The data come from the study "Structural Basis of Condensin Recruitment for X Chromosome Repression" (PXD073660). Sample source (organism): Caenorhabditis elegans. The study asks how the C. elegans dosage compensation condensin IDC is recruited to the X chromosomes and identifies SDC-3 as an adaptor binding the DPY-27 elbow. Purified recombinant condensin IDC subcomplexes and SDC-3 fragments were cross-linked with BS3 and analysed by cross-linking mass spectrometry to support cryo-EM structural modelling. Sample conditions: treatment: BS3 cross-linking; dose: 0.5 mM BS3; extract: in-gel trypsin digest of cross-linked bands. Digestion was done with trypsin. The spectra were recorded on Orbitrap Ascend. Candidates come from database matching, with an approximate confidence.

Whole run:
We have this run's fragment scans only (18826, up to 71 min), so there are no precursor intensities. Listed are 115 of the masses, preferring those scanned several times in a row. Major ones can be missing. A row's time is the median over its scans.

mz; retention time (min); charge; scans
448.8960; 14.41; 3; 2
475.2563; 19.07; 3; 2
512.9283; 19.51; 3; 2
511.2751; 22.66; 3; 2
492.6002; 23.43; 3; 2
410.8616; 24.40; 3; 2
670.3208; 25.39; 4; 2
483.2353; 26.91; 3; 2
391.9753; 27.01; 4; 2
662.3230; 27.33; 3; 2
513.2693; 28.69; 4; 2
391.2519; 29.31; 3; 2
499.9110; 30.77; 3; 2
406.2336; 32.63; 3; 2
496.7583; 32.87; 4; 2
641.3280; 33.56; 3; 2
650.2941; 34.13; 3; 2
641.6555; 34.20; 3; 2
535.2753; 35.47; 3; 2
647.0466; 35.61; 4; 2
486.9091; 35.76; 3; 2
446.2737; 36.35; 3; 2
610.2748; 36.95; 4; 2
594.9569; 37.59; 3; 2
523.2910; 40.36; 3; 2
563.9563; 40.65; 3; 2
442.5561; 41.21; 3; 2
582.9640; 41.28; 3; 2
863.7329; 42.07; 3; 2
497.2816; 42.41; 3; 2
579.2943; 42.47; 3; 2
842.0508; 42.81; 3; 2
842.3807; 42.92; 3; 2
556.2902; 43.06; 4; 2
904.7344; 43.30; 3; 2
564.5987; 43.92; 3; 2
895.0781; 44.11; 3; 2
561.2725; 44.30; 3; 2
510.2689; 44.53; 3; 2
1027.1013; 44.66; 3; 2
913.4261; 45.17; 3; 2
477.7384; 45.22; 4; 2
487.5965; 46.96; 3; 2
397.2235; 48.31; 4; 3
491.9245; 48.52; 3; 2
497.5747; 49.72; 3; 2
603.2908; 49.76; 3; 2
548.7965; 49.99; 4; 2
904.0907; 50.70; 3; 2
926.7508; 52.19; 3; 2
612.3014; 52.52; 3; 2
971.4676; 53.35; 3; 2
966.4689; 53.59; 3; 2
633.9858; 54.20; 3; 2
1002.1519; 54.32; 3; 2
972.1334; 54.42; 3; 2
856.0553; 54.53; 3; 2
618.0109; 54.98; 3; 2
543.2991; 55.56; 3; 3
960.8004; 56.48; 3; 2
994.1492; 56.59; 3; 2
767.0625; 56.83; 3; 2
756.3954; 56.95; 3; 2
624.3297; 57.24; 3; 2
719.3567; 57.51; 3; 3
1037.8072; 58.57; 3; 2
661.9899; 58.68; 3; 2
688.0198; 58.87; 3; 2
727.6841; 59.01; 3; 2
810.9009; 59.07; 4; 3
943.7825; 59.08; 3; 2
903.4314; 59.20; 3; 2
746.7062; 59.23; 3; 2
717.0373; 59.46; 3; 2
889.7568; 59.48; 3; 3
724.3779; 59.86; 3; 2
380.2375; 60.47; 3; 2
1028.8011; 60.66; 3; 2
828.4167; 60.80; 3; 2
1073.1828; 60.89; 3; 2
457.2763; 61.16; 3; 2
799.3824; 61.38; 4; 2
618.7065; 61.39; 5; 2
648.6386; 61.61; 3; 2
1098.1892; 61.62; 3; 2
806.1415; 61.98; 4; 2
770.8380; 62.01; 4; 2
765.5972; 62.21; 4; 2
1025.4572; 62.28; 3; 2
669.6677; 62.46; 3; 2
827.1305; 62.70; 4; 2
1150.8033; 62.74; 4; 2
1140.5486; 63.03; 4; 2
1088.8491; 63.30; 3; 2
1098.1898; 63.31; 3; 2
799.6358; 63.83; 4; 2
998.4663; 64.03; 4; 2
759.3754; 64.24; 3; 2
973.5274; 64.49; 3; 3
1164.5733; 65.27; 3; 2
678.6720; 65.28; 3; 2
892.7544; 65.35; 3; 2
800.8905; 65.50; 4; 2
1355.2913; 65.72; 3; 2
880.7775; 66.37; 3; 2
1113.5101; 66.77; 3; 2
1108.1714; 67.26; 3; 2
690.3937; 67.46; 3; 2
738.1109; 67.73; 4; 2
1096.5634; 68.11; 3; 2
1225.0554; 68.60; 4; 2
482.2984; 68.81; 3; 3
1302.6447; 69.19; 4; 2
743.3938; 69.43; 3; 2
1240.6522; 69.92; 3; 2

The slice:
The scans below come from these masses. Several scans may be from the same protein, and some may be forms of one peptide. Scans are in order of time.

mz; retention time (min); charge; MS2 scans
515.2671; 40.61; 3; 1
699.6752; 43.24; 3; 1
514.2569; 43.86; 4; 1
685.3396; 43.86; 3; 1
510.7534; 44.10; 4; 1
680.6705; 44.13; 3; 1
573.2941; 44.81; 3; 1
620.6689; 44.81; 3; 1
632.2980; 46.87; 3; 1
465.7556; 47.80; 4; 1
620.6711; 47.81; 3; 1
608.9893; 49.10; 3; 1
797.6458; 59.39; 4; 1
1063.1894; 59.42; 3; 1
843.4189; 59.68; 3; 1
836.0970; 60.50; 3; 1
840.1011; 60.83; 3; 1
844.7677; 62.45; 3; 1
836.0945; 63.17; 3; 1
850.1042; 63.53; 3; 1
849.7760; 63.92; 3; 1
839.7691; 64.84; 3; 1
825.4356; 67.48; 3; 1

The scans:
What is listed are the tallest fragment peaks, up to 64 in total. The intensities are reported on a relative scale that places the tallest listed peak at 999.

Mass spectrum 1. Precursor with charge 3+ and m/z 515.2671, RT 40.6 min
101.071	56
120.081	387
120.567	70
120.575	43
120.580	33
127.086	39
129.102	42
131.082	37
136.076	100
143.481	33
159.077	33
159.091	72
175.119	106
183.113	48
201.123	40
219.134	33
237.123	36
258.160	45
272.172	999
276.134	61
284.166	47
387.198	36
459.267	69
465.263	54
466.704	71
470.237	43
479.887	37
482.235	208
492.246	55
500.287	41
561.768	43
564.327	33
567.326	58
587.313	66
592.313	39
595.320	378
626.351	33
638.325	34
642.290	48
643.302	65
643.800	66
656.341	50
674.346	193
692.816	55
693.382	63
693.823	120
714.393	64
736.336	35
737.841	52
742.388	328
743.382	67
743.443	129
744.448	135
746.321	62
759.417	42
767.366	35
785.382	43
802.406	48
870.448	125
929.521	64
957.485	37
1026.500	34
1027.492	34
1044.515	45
Sequences that fit: {"EVD(-h2o)RIFQSSIDPR": "toss-up, 50%", "E(-h2o)VDRIFQSSIDPR": "long shot, 35%"}
The peaks do not settle the modification site.
Ions assigned (first sequence):
imm. Q 101.071
imm. F 120.081
y1 175.119
a2 201.123
y2 272.172
internal-FQ 276.134
y3 387.198
b8-H2O++ 470.237
b4 482.235
y4 500.287
a5 567.326
y5 587.313
b5 595.320
y6-H2O 656.341
y6 674.346
a6 714.393
b6 742.388
y7-NH3 785.382
y7 802.406
b7 870.448
b8 957.485
b9-H2O 1026.500
b9-NH3 1027.492
b9 1044.515

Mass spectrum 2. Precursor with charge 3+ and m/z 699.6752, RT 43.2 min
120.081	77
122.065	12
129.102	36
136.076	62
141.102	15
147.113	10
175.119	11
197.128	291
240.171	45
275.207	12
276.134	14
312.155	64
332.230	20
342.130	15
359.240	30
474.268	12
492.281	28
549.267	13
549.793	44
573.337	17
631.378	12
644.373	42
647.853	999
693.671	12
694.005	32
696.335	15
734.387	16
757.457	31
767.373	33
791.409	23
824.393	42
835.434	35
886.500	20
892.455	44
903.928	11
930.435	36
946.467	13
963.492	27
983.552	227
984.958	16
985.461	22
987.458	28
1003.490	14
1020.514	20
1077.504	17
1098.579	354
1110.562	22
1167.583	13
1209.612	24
Sequences that fit: {"KYEAFQYFQTC(cam)EAVK(cam)K": "long shot, 20%", "KYE(cam)AFQYFQTC(cam)EAVKK": "long shot, 10%", "KYEAFQYFQTC(cam)E(cam)AVKK": "long shot, 5%"}
The peaks do not settle the modification site.
Ions assigned (first sequence):
imm. F 120.081
y1-H2O 129.102
imm. Y 136.076
y1 147.113
y2 332.230
y5 631.378
precursor-H2O+++ 693.671
precursor-NH3+++ 694.005
b6 767.373
y6 791.409
y7 892.455
b7 930.435
y15++ 984.958
y15++ isotope 985.461
y8-NH3 1003.490
y8 1020.514
b8 1077.504
y9 1167.583

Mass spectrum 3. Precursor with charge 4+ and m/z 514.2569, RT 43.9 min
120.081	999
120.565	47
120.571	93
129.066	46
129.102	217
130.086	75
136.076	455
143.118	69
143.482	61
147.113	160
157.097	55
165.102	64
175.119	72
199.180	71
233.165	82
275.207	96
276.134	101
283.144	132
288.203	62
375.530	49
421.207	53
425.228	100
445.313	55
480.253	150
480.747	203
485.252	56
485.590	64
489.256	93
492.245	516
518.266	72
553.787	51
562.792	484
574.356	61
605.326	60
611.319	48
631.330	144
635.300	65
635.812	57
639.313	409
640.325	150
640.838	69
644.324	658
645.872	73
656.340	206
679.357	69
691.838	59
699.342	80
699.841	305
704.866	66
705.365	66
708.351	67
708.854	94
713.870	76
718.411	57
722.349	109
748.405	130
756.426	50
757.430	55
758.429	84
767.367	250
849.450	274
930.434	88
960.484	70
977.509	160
Sequences that fit: {"KYEAFQYFQTC(pam)EAVKK": "very likely, 90%"}
Ions assigned:
imm. F 120.081
y1-H2O 129.102
y1-NH3 130.086
imm. Y 136.076
y1 147.113
y2 275.207
internal-FQ 276.134
y9+++ 375.530
b3 421.207
y7++ 425.228
y4 445.313
y8-H2O++ 480.253
y8-NH3++ 480.747
y8++ 489.256
b4 492.245
y9-H2O++ 553.787
y9++ 562.792
y5 574.356
a5 611.319
y10-NH3++ 635.812
b5 639.313
y10++ 644.324
y11-H2O++ 699.342
y11-NH3++ 699.841
y11++ 708.351
y11++ isotope 708.854
y6 748.405
b6 767.367
y7 849.450
b7 930.434
y8-NH3 960.484
y8 977.509

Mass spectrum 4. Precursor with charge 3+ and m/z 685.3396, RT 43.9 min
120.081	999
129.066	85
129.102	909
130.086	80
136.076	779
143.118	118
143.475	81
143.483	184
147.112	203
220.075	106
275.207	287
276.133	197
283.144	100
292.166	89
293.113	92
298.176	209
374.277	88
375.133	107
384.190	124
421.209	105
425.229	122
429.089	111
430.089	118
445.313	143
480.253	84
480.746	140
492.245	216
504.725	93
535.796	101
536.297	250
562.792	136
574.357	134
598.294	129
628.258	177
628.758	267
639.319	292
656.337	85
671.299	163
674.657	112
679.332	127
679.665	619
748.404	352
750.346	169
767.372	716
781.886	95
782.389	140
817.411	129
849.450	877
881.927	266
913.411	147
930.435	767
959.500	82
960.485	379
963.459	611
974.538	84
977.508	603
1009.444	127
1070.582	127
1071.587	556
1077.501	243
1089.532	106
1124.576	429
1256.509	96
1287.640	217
The same neutral mass as scan 3, at another charge and at about the same time. Shared peaks include that scan's y2, y4, y5, y6, y7, y7++, y8 and y9++.
Sequences that fit: {"KYEAFQYFQTC(pam)EAVKK": "very likely, 90%"}
Ions assigned:
imm. F 120.081
y1-H2O 129.102
y1-NH3 130.086
imm. Y 136.076
y1 147.112
y2 275.207
internal-FQ 276.133
b2 292.166
internal-YE 293.113
y3 374.277
internal-C(pam)EA 375.133
b6++ 384.190
b3 421.209
y7++ 425.229
y4 445.313
y8-H2O++ 480.253
y8-NH3++ 480.746
b4 492.245
y9++ 562.792
y5 574.357
b5 639.319
precursor-H2O+++ 679.332
precursor-NH3+++ 679.665
y6 748.404
b6-NH3 750.346
b6 767.372
y12++ 781.886
y12++ isotope 782.389
y13++ 817.411
y7 849.450
y14++ 881.927
b7-NH3 913.411
b7 930.435
y8-H2O 959.500
y8-NH3 960.485
y15++ 963.459
y8 977.508
b8 1077.501
y9 1124.576
y10 1287.640

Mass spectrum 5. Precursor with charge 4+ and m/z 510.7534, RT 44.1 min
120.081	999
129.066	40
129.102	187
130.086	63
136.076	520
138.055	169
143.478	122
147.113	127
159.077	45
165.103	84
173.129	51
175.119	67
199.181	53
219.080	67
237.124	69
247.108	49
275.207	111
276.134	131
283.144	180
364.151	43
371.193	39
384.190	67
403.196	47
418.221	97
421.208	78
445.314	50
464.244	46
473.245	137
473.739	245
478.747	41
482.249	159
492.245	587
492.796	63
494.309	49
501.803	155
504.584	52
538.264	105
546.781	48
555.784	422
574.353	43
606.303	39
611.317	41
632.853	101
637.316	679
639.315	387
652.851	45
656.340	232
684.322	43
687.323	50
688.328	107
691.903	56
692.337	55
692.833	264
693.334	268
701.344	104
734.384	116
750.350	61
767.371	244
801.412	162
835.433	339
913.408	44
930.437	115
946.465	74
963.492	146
Relative to scan 4, the neutral mass is about 14.01 Da lighter. Shared peaks include scan 4's b5, b6, b6++, b7, y1, y2, y4 and y5. Moved by the same mass, divided by the ion's charge: scan 4's y6 to 734.384, y7 to 835.433, y7++ to 418.221, y8 to 963.492, y9++ to 555.784.
Sequences that fit: {"KYEAFQYFQTC(cam)EAVKK": "near certain, 99%"}
Ions assigned:
imm. F 120.081
y1-H2O 129.102
y1-NH3 130.086
imm. Y 136.076
y1 147.113
y2 275.207
internal-FQ 276.134
internal-YEA 364.151
b6++ 384.190
b3-H2O 403.196
y7++ 418.221
b3 421.208
y4 445.314
y8-H2O++ 473.245
y8-NH3++ 473.739
y8++ 482.249
b4 492.245
y9-H2O++ 546.781
y9++ 555.784
y5 574.353
a5 611.317
y10++ 637.316
b5 639.315
y11-H2O++ 692.337
y11-NH3++ 692.833
y11-NH3++ isotope 693.334
y11++ 701.344
y6 734.384
b6-NH3 750.350
b6 767.371
y7 835.433
b7-NH3 913.408
b7 930.437
y8-NH3 946.465
y8 963.492

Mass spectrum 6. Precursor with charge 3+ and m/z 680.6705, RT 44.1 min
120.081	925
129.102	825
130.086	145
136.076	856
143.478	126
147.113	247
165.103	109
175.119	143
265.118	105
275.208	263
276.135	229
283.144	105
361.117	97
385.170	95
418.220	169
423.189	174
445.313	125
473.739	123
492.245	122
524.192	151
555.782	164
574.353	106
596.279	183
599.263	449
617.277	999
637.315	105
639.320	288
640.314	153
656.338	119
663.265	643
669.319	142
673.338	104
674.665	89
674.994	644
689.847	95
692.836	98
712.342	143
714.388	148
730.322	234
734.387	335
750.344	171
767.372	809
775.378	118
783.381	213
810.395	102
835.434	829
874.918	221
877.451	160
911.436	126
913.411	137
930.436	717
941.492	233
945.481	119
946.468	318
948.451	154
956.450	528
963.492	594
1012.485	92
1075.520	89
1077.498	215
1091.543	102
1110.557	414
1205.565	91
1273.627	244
The same neutral mass as scan 5, in a different charge state and at about the same time. The peaks in common include that scan's y4, y5, y6, y7, y7++, y8, y9++ and y10++.
Sequences that fit: {"KYEAFQYFQTC(cam)EAVKK": "near certain, 99%"}
Ions assigned:
imm. F 120.081
y1-H2O 129.102
y1-NH3 130.086
imm. Y 136.076
y1 147.113
y2 275.208
internal-FQ 276.135
internal-C(cam)EA 361.117
y7++ 418.220
y4 445.313
y8-NH3++ 473.739
b4 492.245
y9++ 555.782
y5 574.353
y10++ 637.315
precursor-H2O+++ 674.665
precursor-NH3+++ 674.994
y11-NH3++ 692.836
y6 734.387
b6-NH3 750.344
b6 767.372
y13++ 810.395
y7 835.434
y14++ 874.918
b7-NH3 913.411
b7 930.436
y8-H2O 945.481
y8-NH3 946.468
y15++ 956.450
y8 963.492
b8 1077.498
y9 1110.557
b9 1205.565
y10 1273.627

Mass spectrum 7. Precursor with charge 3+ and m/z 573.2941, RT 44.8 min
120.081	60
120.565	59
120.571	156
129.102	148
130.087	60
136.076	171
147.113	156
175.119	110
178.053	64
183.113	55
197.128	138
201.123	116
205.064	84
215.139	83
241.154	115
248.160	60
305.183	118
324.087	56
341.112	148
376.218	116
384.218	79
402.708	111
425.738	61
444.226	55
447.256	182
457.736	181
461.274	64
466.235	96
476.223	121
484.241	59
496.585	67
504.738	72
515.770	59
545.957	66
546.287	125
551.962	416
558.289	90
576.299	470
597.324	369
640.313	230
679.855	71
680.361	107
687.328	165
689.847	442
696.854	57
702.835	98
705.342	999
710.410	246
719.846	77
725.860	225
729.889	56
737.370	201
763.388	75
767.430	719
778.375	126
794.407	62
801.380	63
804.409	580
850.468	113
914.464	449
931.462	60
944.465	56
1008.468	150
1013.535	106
Sequences that fit: {"KPEEILGM(ox)VEEAAGTK": "near certain, 99%"}
Ions assigned:
y1-H2O 129.102
y1-NH3 130.087
y1 147.113
internal-GM(ox) 205.064
y2 248.160
y3 305.183
y4 376.218
b7++ 384.218
y8++ 402.708
y9-CH4SO++ 444.226
y5 447.256
b8++ 457.736
b4-H2O 466.235
y9++ 476.223
b4 484.241
y10++ 504.738
precursor-CH4SO+++ 551.962
y6-H2O 558.289
y6 576.299
b5 597.324
y7-H2O 687.328
y7 705.342
b6 710.410
b7 767.430
y8 804.409
b8-CH4SO 850.468
b8 914.464
y10-CH4SO 944.465
y10 1008.468
b9 1013.535

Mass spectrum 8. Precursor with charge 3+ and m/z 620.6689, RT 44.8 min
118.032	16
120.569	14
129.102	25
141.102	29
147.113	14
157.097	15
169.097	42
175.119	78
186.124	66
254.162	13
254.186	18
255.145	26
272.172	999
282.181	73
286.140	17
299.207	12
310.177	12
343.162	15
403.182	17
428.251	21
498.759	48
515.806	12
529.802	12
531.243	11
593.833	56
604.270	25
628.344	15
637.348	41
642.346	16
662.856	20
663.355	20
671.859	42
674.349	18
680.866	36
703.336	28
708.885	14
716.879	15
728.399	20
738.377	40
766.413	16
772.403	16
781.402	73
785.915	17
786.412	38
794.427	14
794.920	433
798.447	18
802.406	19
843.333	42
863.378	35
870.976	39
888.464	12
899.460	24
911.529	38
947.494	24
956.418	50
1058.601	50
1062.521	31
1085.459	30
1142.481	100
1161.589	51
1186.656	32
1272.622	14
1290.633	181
Sequences that fit: {"LK(cam)EVDRIFQSSIDPR": "toss-up, 50%", "(cam)-LKEVDRIFQSSIDPR": "long shot, 25%"}
The peaks do not settle the modification site.
Ions assigned (first sequence):
b2-H2O++ 141.102
y1 175.119
y2-H2O 254.162
y2-NH3 255.145
y2 272.172
b2-NH3 282.181
b2 299.207
internal-SSID 403.182
b3 428.251
b8++ 529.802
b9++ 593.833
b10-H2O++ 628.344
b10++ 637.348
b5 642.346
b11-H2O++ 671.859
y6 674.349
b11++ 680.866
y12++ 716.879
b12-H2O++ 728.399
y13-H2O++ 772.403
y13++ 781.402
b13-H2O++ 785.915
b13-NH3++ 786.412
b13++ 794.920
b6 798.447
y7 802.406
b7 911.529
b8 1058.601
b9 1186.656

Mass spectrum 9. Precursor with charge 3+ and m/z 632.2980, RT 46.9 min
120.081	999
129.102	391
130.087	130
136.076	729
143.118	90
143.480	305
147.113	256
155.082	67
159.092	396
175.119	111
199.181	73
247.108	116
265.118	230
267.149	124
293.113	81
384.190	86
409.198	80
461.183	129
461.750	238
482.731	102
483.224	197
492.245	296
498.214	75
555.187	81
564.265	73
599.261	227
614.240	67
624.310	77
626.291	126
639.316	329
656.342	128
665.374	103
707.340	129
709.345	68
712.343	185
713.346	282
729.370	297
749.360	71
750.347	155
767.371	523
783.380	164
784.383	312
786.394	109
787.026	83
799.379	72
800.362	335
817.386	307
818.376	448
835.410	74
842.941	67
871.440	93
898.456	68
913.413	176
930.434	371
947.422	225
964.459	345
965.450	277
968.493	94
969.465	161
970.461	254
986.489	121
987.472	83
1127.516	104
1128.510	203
Sequences that fit: {"KYEAFQYFQ(-nh3)TC(cam)EAVK": "toss-up, 40%"}
Ions assigned:
imm. F 120.081
y1-H2O 129.102
y1-NH3 130.087
imm. Y 136.076
y1 147.113
internal-YE-CO 265.118
internal-YE 293.113
b6++ 384.190
y8++ 483.224
b4 492.245
precursor-H2O+++ 626.291
b5 639.316
y6 707.340
b6-H2O 749.360
b6-NH3 750.347
b6 767.371
y7-H2O 800.362
y7 818.376
b7-NH3 913.413
b7 930.434
y8-H2O 947.422
y8 965.450
y9 1128.510

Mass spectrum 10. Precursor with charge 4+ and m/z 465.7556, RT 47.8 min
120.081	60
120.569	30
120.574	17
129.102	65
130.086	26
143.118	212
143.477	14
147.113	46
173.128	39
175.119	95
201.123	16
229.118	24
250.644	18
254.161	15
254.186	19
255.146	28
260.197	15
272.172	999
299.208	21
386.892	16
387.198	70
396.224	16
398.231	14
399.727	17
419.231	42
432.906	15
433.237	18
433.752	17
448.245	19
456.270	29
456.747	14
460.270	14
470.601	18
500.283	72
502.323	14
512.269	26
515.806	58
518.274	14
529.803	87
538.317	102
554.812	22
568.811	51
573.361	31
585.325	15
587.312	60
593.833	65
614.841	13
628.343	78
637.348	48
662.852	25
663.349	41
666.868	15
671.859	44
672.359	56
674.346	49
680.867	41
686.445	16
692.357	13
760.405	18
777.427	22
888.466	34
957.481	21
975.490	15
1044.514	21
Sequences that fit: {"(cam)-LKEVDRIFQSSIDPR": "toss-up, 40%", "LK(cam)EVDRIFQSSIDPR": "long shot, 30%"}
The peaks do not settle the modification site.
Ions assigned (first sequence):
imm. F 120.081
a1 143.118
internal-SI-CO 173.128
y1 175.119
internal-SI 201.123
internal-EV 229.118
y4++ 250.644
y2-H2O 254.161
y2-NH3 255.146
y2 272.172
b2 299.208
y3 387.198
b9+++ 396.224
b6++ 399.727
b7++ 456.270
y4 500.283
b8++ 529.803
b9-NH3++ 585.325
y5 587.312
b9++ 593.833
b10-H2O++ 628.343
b10++ 637.348
b11-H2O++ 671.859
b11-H2O++ isotope 672.359
y6 674.346
b11++ 680.867

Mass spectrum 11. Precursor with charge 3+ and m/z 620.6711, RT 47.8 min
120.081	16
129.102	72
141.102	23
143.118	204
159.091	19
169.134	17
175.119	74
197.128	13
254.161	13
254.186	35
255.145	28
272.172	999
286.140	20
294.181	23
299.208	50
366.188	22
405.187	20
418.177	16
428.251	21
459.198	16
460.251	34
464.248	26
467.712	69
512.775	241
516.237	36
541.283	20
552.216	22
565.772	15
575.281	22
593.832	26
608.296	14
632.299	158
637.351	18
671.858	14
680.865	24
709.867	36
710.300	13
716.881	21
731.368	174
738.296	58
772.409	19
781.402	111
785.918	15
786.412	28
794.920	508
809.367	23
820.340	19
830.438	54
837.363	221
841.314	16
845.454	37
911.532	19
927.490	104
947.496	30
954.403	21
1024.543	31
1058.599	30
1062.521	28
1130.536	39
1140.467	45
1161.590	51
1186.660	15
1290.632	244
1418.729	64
Sequences that fit: {"(cam)-LKEVDRIFQSSIDPR": "toss-up, 60%", "LK(cam)EVDRIFQSSIDPR": "long shot, 25%"}
The peaks do not settle the modification site.
Ions assigned (first sequence):
imm. F 120.081
b2-H2O++ 141.102
a1 143.118
y1 175.119
y2-H2O 254.161
y2-NH3 255.145
y2 272.172
b2 299.208
b3 428.251
b9++ 593.832
b10++ 637.351
b11-H2O++ 671.858
b11++ 680.865
y12++ 716.881
y13++ 781.402
b13-H2O++ 785.918
b13-NH3++ 786.412
b13++ 794.920
y14++ 845.454
b7 911.532
b8 1058.599
b9 1186.660

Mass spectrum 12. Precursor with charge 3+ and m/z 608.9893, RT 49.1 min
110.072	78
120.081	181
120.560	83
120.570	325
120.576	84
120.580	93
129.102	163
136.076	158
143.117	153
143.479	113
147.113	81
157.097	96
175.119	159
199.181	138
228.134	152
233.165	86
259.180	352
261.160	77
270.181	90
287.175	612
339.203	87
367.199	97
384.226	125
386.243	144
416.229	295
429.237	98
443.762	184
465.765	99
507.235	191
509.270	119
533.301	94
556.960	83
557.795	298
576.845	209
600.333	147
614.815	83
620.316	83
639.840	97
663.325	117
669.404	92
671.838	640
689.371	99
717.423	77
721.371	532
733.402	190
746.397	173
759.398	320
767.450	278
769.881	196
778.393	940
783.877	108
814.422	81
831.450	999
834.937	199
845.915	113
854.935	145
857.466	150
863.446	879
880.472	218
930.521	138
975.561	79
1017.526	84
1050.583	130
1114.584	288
Sequences that fit: {"VGLNVNNPHFLIM(ox)QGR": "near certain, 99%"}
Ions assigned:
imm. H 110.072
imm. F 120.081
a2 129.102
b2 157.097
y1 175.119
internal-LN 228.134
internal-FL-CO 233.165
internal-FL 261.160
b3 270.181
b4 384.226
y4 507.235
y8++ 509.270
y14+++ 556.960
y9++ 557.795
y10++ 614.815
y5 620.316
y11-CH4SO++ 639.840
y11-NH3++ 663.325
y6-CH4SO 669.404
y11++ 671.838
y12-CH4SO++ 689.371
y12++ 721.371
y6 733.402
y13-CH4SO++ 746.397
y13-NH3++ 769.881
y13++ 778.393
y15-CH4SO++ 831.450
y14++ 834.937
y15-NH3++ 854.935
y15++ 863.446
y7 880.472
y8 1017.526
y9-CH4SO 1050.583
y9 1114.584

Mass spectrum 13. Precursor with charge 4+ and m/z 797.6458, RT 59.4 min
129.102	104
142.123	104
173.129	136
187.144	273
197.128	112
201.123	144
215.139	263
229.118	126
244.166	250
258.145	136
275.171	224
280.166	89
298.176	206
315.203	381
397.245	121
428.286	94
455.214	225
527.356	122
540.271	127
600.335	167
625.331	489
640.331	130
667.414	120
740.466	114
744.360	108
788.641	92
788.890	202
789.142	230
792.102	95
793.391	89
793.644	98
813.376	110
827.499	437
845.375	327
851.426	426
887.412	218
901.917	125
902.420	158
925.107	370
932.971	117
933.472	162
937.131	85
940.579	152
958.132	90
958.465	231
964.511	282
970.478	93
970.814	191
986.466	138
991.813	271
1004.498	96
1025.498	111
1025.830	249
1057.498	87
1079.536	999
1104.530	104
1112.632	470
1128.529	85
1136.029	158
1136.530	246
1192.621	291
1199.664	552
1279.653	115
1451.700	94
Sequences that fit: {"ITTVLNM(ox)KPEEILGM(diox)VEEAAGTKMYDQK": "long shot, 30%", "ITTVLNM(ox)KPEEILGMVEEAAGTKM(diox)YDQK": "long shot, 5%"}
The peaks do not settle the modification site.
Ions assigned (first sequence):
y1-H2O 129.102
a2 187.144
b2-H2O 197.128
b2 215.139
y2-NH3 258.145
y2 275.171
b3-H2O 298.176
b4-H2O 397.245
precursor-NH3++++ 793.391
precursor-NH3++++ isotope 793.644
y15++ 845.375
b15-NH3++ 851.426
y23+++ 887.412
y16++ 901.917
y16++ isotope 902.420
y24+++ 925.107
y25+++ 958.132
y17++ 958.465
y26+++ 991.813
y27+++ 1025.498
y27+++ isotope 1025.830
y20++ 1136.029
y20++ isotope 1136.530

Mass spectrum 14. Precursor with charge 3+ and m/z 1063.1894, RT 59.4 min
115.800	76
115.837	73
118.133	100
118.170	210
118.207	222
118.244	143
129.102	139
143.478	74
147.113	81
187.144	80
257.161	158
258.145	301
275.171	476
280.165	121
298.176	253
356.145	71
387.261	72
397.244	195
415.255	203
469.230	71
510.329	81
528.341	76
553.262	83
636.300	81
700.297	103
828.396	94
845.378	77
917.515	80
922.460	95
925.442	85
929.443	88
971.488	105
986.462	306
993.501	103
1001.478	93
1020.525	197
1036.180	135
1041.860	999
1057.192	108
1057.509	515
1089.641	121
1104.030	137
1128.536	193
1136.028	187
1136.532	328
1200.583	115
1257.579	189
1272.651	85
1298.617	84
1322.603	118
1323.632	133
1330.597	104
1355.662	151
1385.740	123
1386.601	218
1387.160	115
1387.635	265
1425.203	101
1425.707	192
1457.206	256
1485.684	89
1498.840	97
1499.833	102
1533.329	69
Sequences that fit: {"ITTVLNM(diox)KPEEILGMVEEAAGTKM(ox)YDQK": "toss-up, 45%", "ITTVLNMKPEEILGM(diox)VEEAAGTKM(ox)YDQK": "toss-up, 40%"}
The peaks do not settle the modification site.
Ions assigned (first sequence):
y1-H2O 129.102
y1 147.113
a2 187.144
y2-H2O 257.161
y2-NH3 258.145
y2 275.171
b3-H2O 298.176
internal-PEE 356.145
a4 387.261
b4-H2O 397.244
b4 415.255
internal-PEEI 469.230
b5-H2O 510.329
b5 528.341
y4 553.262
y5-CH4SO 636.300
y5 700.297
y6 828.396
y8-CH4SO 922.460
y7 929.443
y8 986.462
y9-CH4SO 993.501
precursor-CH4SO+++ 1041.860
precursor-H2O+++ 1057.192
y9 1057.509
y10 1128.536
y11 1257.579
y24++ 1387.160
b26++ 1457.206
y13 1485.684

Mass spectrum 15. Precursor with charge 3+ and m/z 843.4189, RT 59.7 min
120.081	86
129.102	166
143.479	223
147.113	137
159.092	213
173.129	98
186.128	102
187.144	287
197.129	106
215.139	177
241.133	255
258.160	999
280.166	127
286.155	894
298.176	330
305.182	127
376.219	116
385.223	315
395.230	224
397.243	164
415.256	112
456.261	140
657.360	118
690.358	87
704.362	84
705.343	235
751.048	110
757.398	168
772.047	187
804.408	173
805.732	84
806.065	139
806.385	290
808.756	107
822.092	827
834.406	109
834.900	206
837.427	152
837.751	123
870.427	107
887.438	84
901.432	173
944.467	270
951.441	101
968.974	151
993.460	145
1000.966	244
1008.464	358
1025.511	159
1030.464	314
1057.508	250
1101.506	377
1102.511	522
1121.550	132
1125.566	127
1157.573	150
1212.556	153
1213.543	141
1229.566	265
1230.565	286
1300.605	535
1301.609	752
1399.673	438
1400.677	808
Relative to scan 7, the neutral mass is about 810.37 Da heavier. The peaks in common include scan 7's y1, y3, y4, y7, y8 and y10.
Sequences that fit: {"ITTVLNMKPEEILGM(ox)VEEAAGTK + a potassium ion in place of a proton (+37.956 Da) (site open)": "very likely, 90%"}
Ions assigned:
y1-H2O 129.102
y1 147.113
a2 187.144
b2-H2O 197.129
b2 215.139
b3-H2O 298.176
y3 305.182
y4 376.219
b4-H2O 397.243
b4 415.256
b12++ 704.362
y7 705.343
y21+++ 772.047
y8 804.408
precursor-H2O+++ 837.427
precursor-NH3+++ 837.751
y10-CH4SO 944.467
y9 951.441
y18++ 1000.966
y10 1008.464
y19++ 1057.508
y11 1121.550
y21-CH4SO++ 1125.566
y21++ 1157.573

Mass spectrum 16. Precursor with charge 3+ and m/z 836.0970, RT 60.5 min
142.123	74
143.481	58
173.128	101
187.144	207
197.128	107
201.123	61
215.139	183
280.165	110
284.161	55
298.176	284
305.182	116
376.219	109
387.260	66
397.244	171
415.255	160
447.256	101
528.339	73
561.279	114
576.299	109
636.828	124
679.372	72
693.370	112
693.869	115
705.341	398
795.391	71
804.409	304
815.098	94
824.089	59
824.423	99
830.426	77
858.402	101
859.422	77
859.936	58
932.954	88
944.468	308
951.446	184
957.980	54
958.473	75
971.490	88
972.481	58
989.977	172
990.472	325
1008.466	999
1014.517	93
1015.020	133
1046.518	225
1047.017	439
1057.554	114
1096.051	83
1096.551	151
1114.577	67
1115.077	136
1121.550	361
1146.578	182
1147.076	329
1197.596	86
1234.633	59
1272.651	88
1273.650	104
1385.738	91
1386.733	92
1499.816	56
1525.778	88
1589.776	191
Against scan 15, the neutral mass is about 21.97 Da lighter. Recurring here: scan 15's b4, y3, y4, y7, y8, y9, y10 and y11. Moved by the same mass, divided by the ion's charge: scan 15's b12++ to 693.370, y18++ to 989.977, y19++ to 1046.518, y21++ to 1146.578.
Sequences that fit: {"ITTVLNM(ox)KPEEILGM(ox)VEEAAGTK": "near certain, 99%"}
Ions assigned:
internal-TV-CO 173.128
a2 187.144
b2-H2O 197.128
internal-TV 201.123
b2 215.139
b3-H2O 298.176
y3 305.182
y4 376.219
a4 387.260
b4-H2O 397.244
b4 415.255
y5 447.256
b5 528.339
y11++ 561.279
y6 576.299
b11++ 636.828
b12++ 693.370
b12++ isotope 693.869
y7 705.341
y15++ 795.391
y8 804.409
precursor-NH3+++ 830.426
y17++ 932.954
y10-CH4SO 944.468
y9 951.446
y18-CH4SO++ 957.980
y18++ 989.977
y18++ isotope 990.472
y10 1008.466
y19-CH4SO++ 1014.517
y19-CH4SO++ isotope 1015.020
y19++ 1046.518
y19++ isotope 1047.017
y11-CH4SO 1057.554
y20++ 1096.051
y20++ isotope 1096.551
y21-CH4SO++ 1114.577
y21-CH4SO++ isotope 1115.077
y11 1121.550
y21++ 1146.578
y21++ isotope 1147.076
y12 1234.633
b11 1272.651
b11 isotope 1273.650
b12 1385.738
b12 isotope 1386.733
y15-CH4SO 1525.778
y15 1589.776

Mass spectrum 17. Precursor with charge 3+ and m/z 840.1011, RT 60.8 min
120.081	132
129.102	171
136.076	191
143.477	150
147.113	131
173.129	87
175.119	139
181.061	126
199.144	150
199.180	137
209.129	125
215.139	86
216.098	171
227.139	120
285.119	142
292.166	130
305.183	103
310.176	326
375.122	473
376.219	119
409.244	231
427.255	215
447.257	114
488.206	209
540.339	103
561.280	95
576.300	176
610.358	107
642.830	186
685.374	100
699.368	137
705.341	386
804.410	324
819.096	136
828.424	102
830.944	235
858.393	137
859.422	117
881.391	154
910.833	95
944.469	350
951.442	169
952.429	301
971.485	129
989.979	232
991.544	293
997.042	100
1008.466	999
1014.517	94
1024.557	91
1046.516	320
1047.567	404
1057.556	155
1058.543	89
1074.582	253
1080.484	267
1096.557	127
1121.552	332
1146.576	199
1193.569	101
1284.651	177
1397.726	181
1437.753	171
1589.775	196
Against scan 16, this peptide measures about 12.01 Da heavier. Recurring here: scan 16's y6, y7, y8, y9, y10, y11, y11++ and y15. Moved by the same mass, divided by the ion's charge: that scan's b11 to 1284.651, b11++ to 642.830, b12 to 1397.726, b12++ to 699.368.
Sequences that fit: {"ITT(fo)VLNMKPEEILGM(ox)VEEAAGTK": "toss-up, 55%", "ITTVLNMK(fo)PEEILGM(ox)VEEAAGTK": "long shot, 25%"}
The peaks do not settle the modification site.
Ions assigned (first sequence):
y1-H2O 129.102
y1 147.113
b2 215.139
y3 305.183
y4 376.219
y5 447.257
y11++ 561.280
y6 576.300
b11++ 642.830
b12++ 699.368
y7 705.341
y8 804.410
y10-CH4SO 944.469
y9 951.442
y10 1008.466
y11-CH4SO 1057.556
y11 1121.552
b11 1284.651
b12 1397.726
y15 1589.775

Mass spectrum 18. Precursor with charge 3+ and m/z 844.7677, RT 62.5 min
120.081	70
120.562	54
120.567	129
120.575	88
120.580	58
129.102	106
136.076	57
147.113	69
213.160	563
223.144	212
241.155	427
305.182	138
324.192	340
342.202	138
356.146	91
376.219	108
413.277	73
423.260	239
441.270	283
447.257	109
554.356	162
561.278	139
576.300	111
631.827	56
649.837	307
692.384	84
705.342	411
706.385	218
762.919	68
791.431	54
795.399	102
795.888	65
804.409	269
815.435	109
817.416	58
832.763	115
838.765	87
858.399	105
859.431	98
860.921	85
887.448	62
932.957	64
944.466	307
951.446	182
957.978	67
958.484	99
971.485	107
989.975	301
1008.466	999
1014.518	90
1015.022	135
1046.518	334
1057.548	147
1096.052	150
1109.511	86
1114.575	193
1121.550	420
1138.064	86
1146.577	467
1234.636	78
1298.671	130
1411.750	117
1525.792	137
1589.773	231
Sequences that fit: {"(ac)-ITTVLNMKPEEILGM(ox)VEEAAGTK": "long shot, 30%"}
Ions assigned:
y1-H2O 129.102
y1 147.113
internal-VL 213.160
y3 305.182
internal-PEE 356.146
y4 376.219
y5 447.257
y11++ 561.278
y6 576.300
b11++ 649.837
y7 705.342
b12++ 706.385
b13++ 762.919
b14++ 791.431
y8 804.409
b7 815.435
precursor-H2O+++ 838.765
y16++ 859.431
y9-CH4SO 887.448
y10-CH4SO 944.466
y9 951.446
y10 1008.466
y11-CH4SO 1057.548
y11 1121.550
y12 1234.636
b11 1298.671
b12 1411.750
y15 1589.773

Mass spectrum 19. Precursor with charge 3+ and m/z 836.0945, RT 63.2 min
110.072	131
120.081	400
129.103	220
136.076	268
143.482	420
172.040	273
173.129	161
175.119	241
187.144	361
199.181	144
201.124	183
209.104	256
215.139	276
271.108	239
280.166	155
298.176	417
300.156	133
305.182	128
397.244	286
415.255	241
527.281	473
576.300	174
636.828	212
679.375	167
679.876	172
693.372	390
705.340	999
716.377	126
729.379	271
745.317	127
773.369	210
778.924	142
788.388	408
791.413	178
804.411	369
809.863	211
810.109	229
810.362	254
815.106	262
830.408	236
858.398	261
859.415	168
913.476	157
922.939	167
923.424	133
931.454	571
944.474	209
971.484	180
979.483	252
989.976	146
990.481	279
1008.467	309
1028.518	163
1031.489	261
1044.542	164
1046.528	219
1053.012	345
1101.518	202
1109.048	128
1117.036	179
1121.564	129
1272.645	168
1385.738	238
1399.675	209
Same precursor as scan 16, but 3 min later. Recurring here: that scan's y3, y6, y7, y8, y10, y11, y18++ and y19++.
Sequences that fit: {"ITTVLNM(ox)KPEEILGM(ox)VEEAAGTK": "very likely, 90%"}
Ions assigned:
y1-H2O 129.103
a2 187.144
b2 215.139
b3-H2O 298.176
y3 305.182
b4-H2O 397.244
b4 415.255
y6 576.300
b11++ 636.828
b12++ 693.372
y7 705.340
y8 804.411
y10-CH4SO 944.474
y18++ 989.976
y18++ isotope 990.481
y10 1008.467
y19++ 1046.528
y11 1121.564
b11 1272.645
b12 1385.738

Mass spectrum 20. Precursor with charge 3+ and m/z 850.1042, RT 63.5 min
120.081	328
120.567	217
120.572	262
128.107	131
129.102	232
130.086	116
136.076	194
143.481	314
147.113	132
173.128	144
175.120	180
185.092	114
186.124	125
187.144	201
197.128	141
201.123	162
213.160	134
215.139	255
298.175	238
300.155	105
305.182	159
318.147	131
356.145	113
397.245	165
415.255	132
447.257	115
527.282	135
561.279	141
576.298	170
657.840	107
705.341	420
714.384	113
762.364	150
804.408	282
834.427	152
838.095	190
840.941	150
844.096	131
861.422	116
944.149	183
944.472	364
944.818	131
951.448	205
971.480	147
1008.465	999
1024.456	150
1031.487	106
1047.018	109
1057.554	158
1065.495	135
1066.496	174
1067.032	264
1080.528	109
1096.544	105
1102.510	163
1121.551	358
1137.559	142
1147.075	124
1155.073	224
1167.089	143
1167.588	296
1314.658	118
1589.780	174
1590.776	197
Against scan 16, this peptide measures about 42.02 Da heavier. Shared peaks include scan 16's y6, y7, y8, y9, y10, y11, y11++ and y15. Shifted by that mass, divided by the ion's charge: that scan's b11 to 1314.658, b11++ to 657.840, b12++ to 714.384, y21++ to 1167.588.
Sequences that fit: {"ITTVLNMK(cm)PEEILGM(ox)VEEAAGTK": "likely, 70%"}
Ions assigned:
y1-H2O 129.102
y1-NH3 130.086
y1 147.113
internal-TV-CO 173.128
a2 187.144
b2-H2O 197.128
internal-TV 201.123
internal-VL 213.160
b2 215.139
b3-H2O 298.175
y3 305.182
internal-MK(cm) 318.147
internal-PEE 356.145
b4-H2O 397.245
b4 415.255
y5 447.257
y11++ 561.279
y6 576.298
b11++ 657.840
y7 705.341
b12++ 714.384
y8 804.408
precursor-H2O+++ 844.096
y10-CH4SO 944.472
y9 951.448
y10 1008.465
y11-CH4SO 1057.554
y11 1121.551
y21++ 1167.588
b11 1314.658
y15 1589.780
y15 isotope 1590.776

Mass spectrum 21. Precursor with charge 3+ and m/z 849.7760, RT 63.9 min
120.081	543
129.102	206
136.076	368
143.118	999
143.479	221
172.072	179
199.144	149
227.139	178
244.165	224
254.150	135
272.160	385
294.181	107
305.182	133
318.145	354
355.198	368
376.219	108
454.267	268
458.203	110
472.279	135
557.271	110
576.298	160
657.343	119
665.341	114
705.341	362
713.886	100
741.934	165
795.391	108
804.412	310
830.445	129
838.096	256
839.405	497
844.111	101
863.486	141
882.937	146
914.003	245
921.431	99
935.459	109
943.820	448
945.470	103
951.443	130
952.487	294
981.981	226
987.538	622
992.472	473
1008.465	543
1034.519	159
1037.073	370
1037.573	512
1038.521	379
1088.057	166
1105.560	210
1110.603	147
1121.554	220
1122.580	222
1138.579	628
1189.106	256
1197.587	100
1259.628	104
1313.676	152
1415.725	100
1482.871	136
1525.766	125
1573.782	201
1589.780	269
Relative to scan 16, this peptide measures about 41.04 Da heavier. The peaks in common include that scan's y6, y7, y8, y9, y10, y11, y15 and y15++. Shifted by that mass, divided by the ion's charge: scan 16's b11 to 1313.676, b11++ to 657.343, b12++ to 713.886.
Sequences that fit: {"(cam)-ITTVLNMKPEEILGM(ox)VEEAAGTK": "likely, 65%"}
Ions assigned:
y1-H2O 129.102
a1 143.118
a2 244.165
b2-H2O 254.150
b2 272.160
y3 305.182
b3-H2O 355.198
y4 376.219
b4-H2O 454.267
b4 472.279
y6 576.298
b11++ 657.343
y7 705.341
b12++ 713.886
y15++ 795.391
y8 804.412
b7 830.445
y9 951.443
y18++ 981.981
y10 1008.465
b9-H2O 1037.573
y19++ 1038.521
y20++ 1088.057
y11 1121.554
y21++ 1138.579
y22++ 1189.106
b11 1313.676
y15-CH4SO 1525.766
y15 1589.780

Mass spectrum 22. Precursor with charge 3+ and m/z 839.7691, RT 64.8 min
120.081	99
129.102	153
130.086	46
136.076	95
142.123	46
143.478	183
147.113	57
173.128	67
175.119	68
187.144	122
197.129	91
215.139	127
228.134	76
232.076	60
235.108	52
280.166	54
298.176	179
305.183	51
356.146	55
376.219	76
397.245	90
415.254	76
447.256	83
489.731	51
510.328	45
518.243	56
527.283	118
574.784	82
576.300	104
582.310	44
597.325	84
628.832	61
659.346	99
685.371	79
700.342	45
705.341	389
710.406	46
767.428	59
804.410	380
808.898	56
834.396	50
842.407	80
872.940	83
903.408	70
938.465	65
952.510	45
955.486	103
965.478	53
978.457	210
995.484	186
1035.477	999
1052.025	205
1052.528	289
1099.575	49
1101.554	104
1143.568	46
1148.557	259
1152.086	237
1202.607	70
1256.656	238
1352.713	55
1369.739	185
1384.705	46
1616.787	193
Sequences that fit: none found

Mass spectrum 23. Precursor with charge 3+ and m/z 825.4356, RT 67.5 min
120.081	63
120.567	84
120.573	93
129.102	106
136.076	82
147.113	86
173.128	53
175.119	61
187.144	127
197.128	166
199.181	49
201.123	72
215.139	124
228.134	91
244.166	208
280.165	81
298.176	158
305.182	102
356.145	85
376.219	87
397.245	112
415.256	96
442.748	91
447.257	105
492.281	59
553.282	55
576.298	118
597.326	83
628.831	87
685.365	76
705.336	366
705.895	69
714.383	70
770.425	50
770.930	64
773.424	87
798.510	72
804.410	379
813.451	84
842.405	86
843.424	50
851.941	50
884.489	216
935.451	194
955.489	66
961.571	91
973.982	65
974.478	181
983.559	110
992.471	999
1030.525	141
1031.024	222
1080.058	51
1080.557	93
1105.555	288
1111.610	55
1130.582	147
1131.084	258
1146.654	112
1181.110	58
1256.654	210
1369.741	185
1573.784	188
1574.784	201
Relative to scan 19, the neutral mass is about 31.98 Da lighter. Recurring here: that scan's b2, b4, y3, y6, y7 and y8. Shifted by that mass, divided by the ion's charge: scan 19's y18++ to 973.982, y19++ to 1030.525.
Sequences that fit: {"ITTVLNMKPEEILGMVEEAAGTK": "near certain, 99%"}
Ions assigned:
y1-H2O 129.102
y1 147.113
internal-TV-CO 173.128
a2 187.144
b2-H2O 197.128
internal-TV 201.123
b2 215.139
internal-LN 228.134
b3-H2O 298.176
y3 305.182
internal-PEE 356.145
y4 376.219
b4-H2O 397.245
b4 415.256
b8-NH3++ 442.748
y5 447.257
y11++ 553.282
y6 576.298
b11++ 628.831
y7 705.336
b14++ 770.425
b14++ isotope 770.930
b7 773.424
y8 804.410
b8-NH3 884.489
y9 935.451
y18++ 973.982
y10 992.471
y19++ 1030.525
y19++ isotope 1031.024
y20++ 1080.058
y20++ isotope 1080.557
y11 1105.555
y21++ 1130.582
y21++ isotope 1131.084
y22++ 1181.110
b11 1256.654
b12 1369.741
y15 1573.784
y15 isotope 1574.784

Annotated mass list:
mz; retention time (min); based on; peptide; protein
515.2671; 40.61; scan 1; EVD(-h2o)RIFQSSIDPR (site uncertain); mix-1
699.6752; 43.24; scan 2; KYEAFQYFQTC(cam)EAVK(cam)K (only a guess); mix-1, if the peptide is right
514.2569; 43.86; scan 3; KYEAFQYFQTC(pam)EAVKK; mix-1
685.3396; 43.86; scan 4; KYEAFQYFQTC(pam)EAVKK; mix-1
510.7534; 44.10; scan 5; KYEAFQYFQTC(cam)EAVKK; mix-1
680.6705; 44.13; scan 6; KYEAFQYFQTC(cam)EAVKK; mix-1
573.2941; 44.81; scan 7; KPEEILGM(ox)VEEAAGTK; mix-1
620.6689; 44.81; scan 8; LK(cam)EVDRIFQSSIDPR (only a guess); mix-1, if the peptide is right
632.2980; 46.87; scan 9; KYEAFQYFQ(-nh3)TC(cam)EAVK (only a guess); mix-1, if the peptide is right
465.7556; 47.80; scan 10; (cam)-LKEVDRIFQSSIDPR (only a guess); mix-1, if the peptide is right
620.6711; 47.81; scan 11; (cam)-LKEVDRIFQSSIDPR (site uncertain); mix-1
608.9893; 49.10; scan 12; VGLNVNNPHFLIM(ox)QGR; mix-1
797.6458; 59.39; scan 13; ITTVLNM(ox)KPEEILGM(diox)VEEAAGTKMYDQK (only a guess); mix-1, if the peptide is right
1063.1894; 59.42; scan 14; ITTVLNM(diox)KPEEILGMVEEAAGTKM(ox)YDQK (site uncertain); mix-1
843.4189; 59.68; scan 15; ITTVLNMKPEEILGM(ox)VEEAAGTK, carrying a potassium ion in place of a proton (+37.956 Da) at an undetermined site; mix-1
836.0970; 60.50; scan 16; ITTVLNM(ox)KPEEILGM(ox)VEEAAGTK; mix-1
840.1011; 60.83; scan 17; ITT(fo)VLNMKPEEILGM(ox)VEEAAGTK (uncertain); mix-1, if the peptide is right
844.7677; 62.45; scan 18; (ac)-ITTVLNMKPEEILGM(ox)VEEAAGTK (only a guess); mix-1, if the peptide is right
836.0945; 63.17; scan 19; ITTVLNM(ox)KPEEILGM(ox)VEEAAGTK; mix-1
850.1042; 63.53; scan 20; ITTVLNMK(cm)PEEILGM(ox)VEEAAGTK (uncertain); mix-1, if the peptide is right
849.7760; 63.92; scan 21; (cam)-ITTVLNMKPEEILGM(ox)VEEAAGTK (uncertain); mix-1, if the peptide is right
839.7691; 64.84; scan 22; not assigned; -
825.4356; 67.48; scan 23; ITTVLNMKPEEILGMVEEAAGTK; mix-1

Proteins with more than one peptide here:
- Scans 1, 3, 4, 5, 6, 7, 11, 12, 14, 15, 16, 19 and 23: 7 peptides of Mitotic chromosome and X-chromosome-associated protein mix-1 (mix-1, Q09591). These scans cover residues 135-178, 193-207 and 234-249 of its 1244 residues. Scans 2, 8, 9, 10, 13, 17, 18, 20 and 21 may belong here too.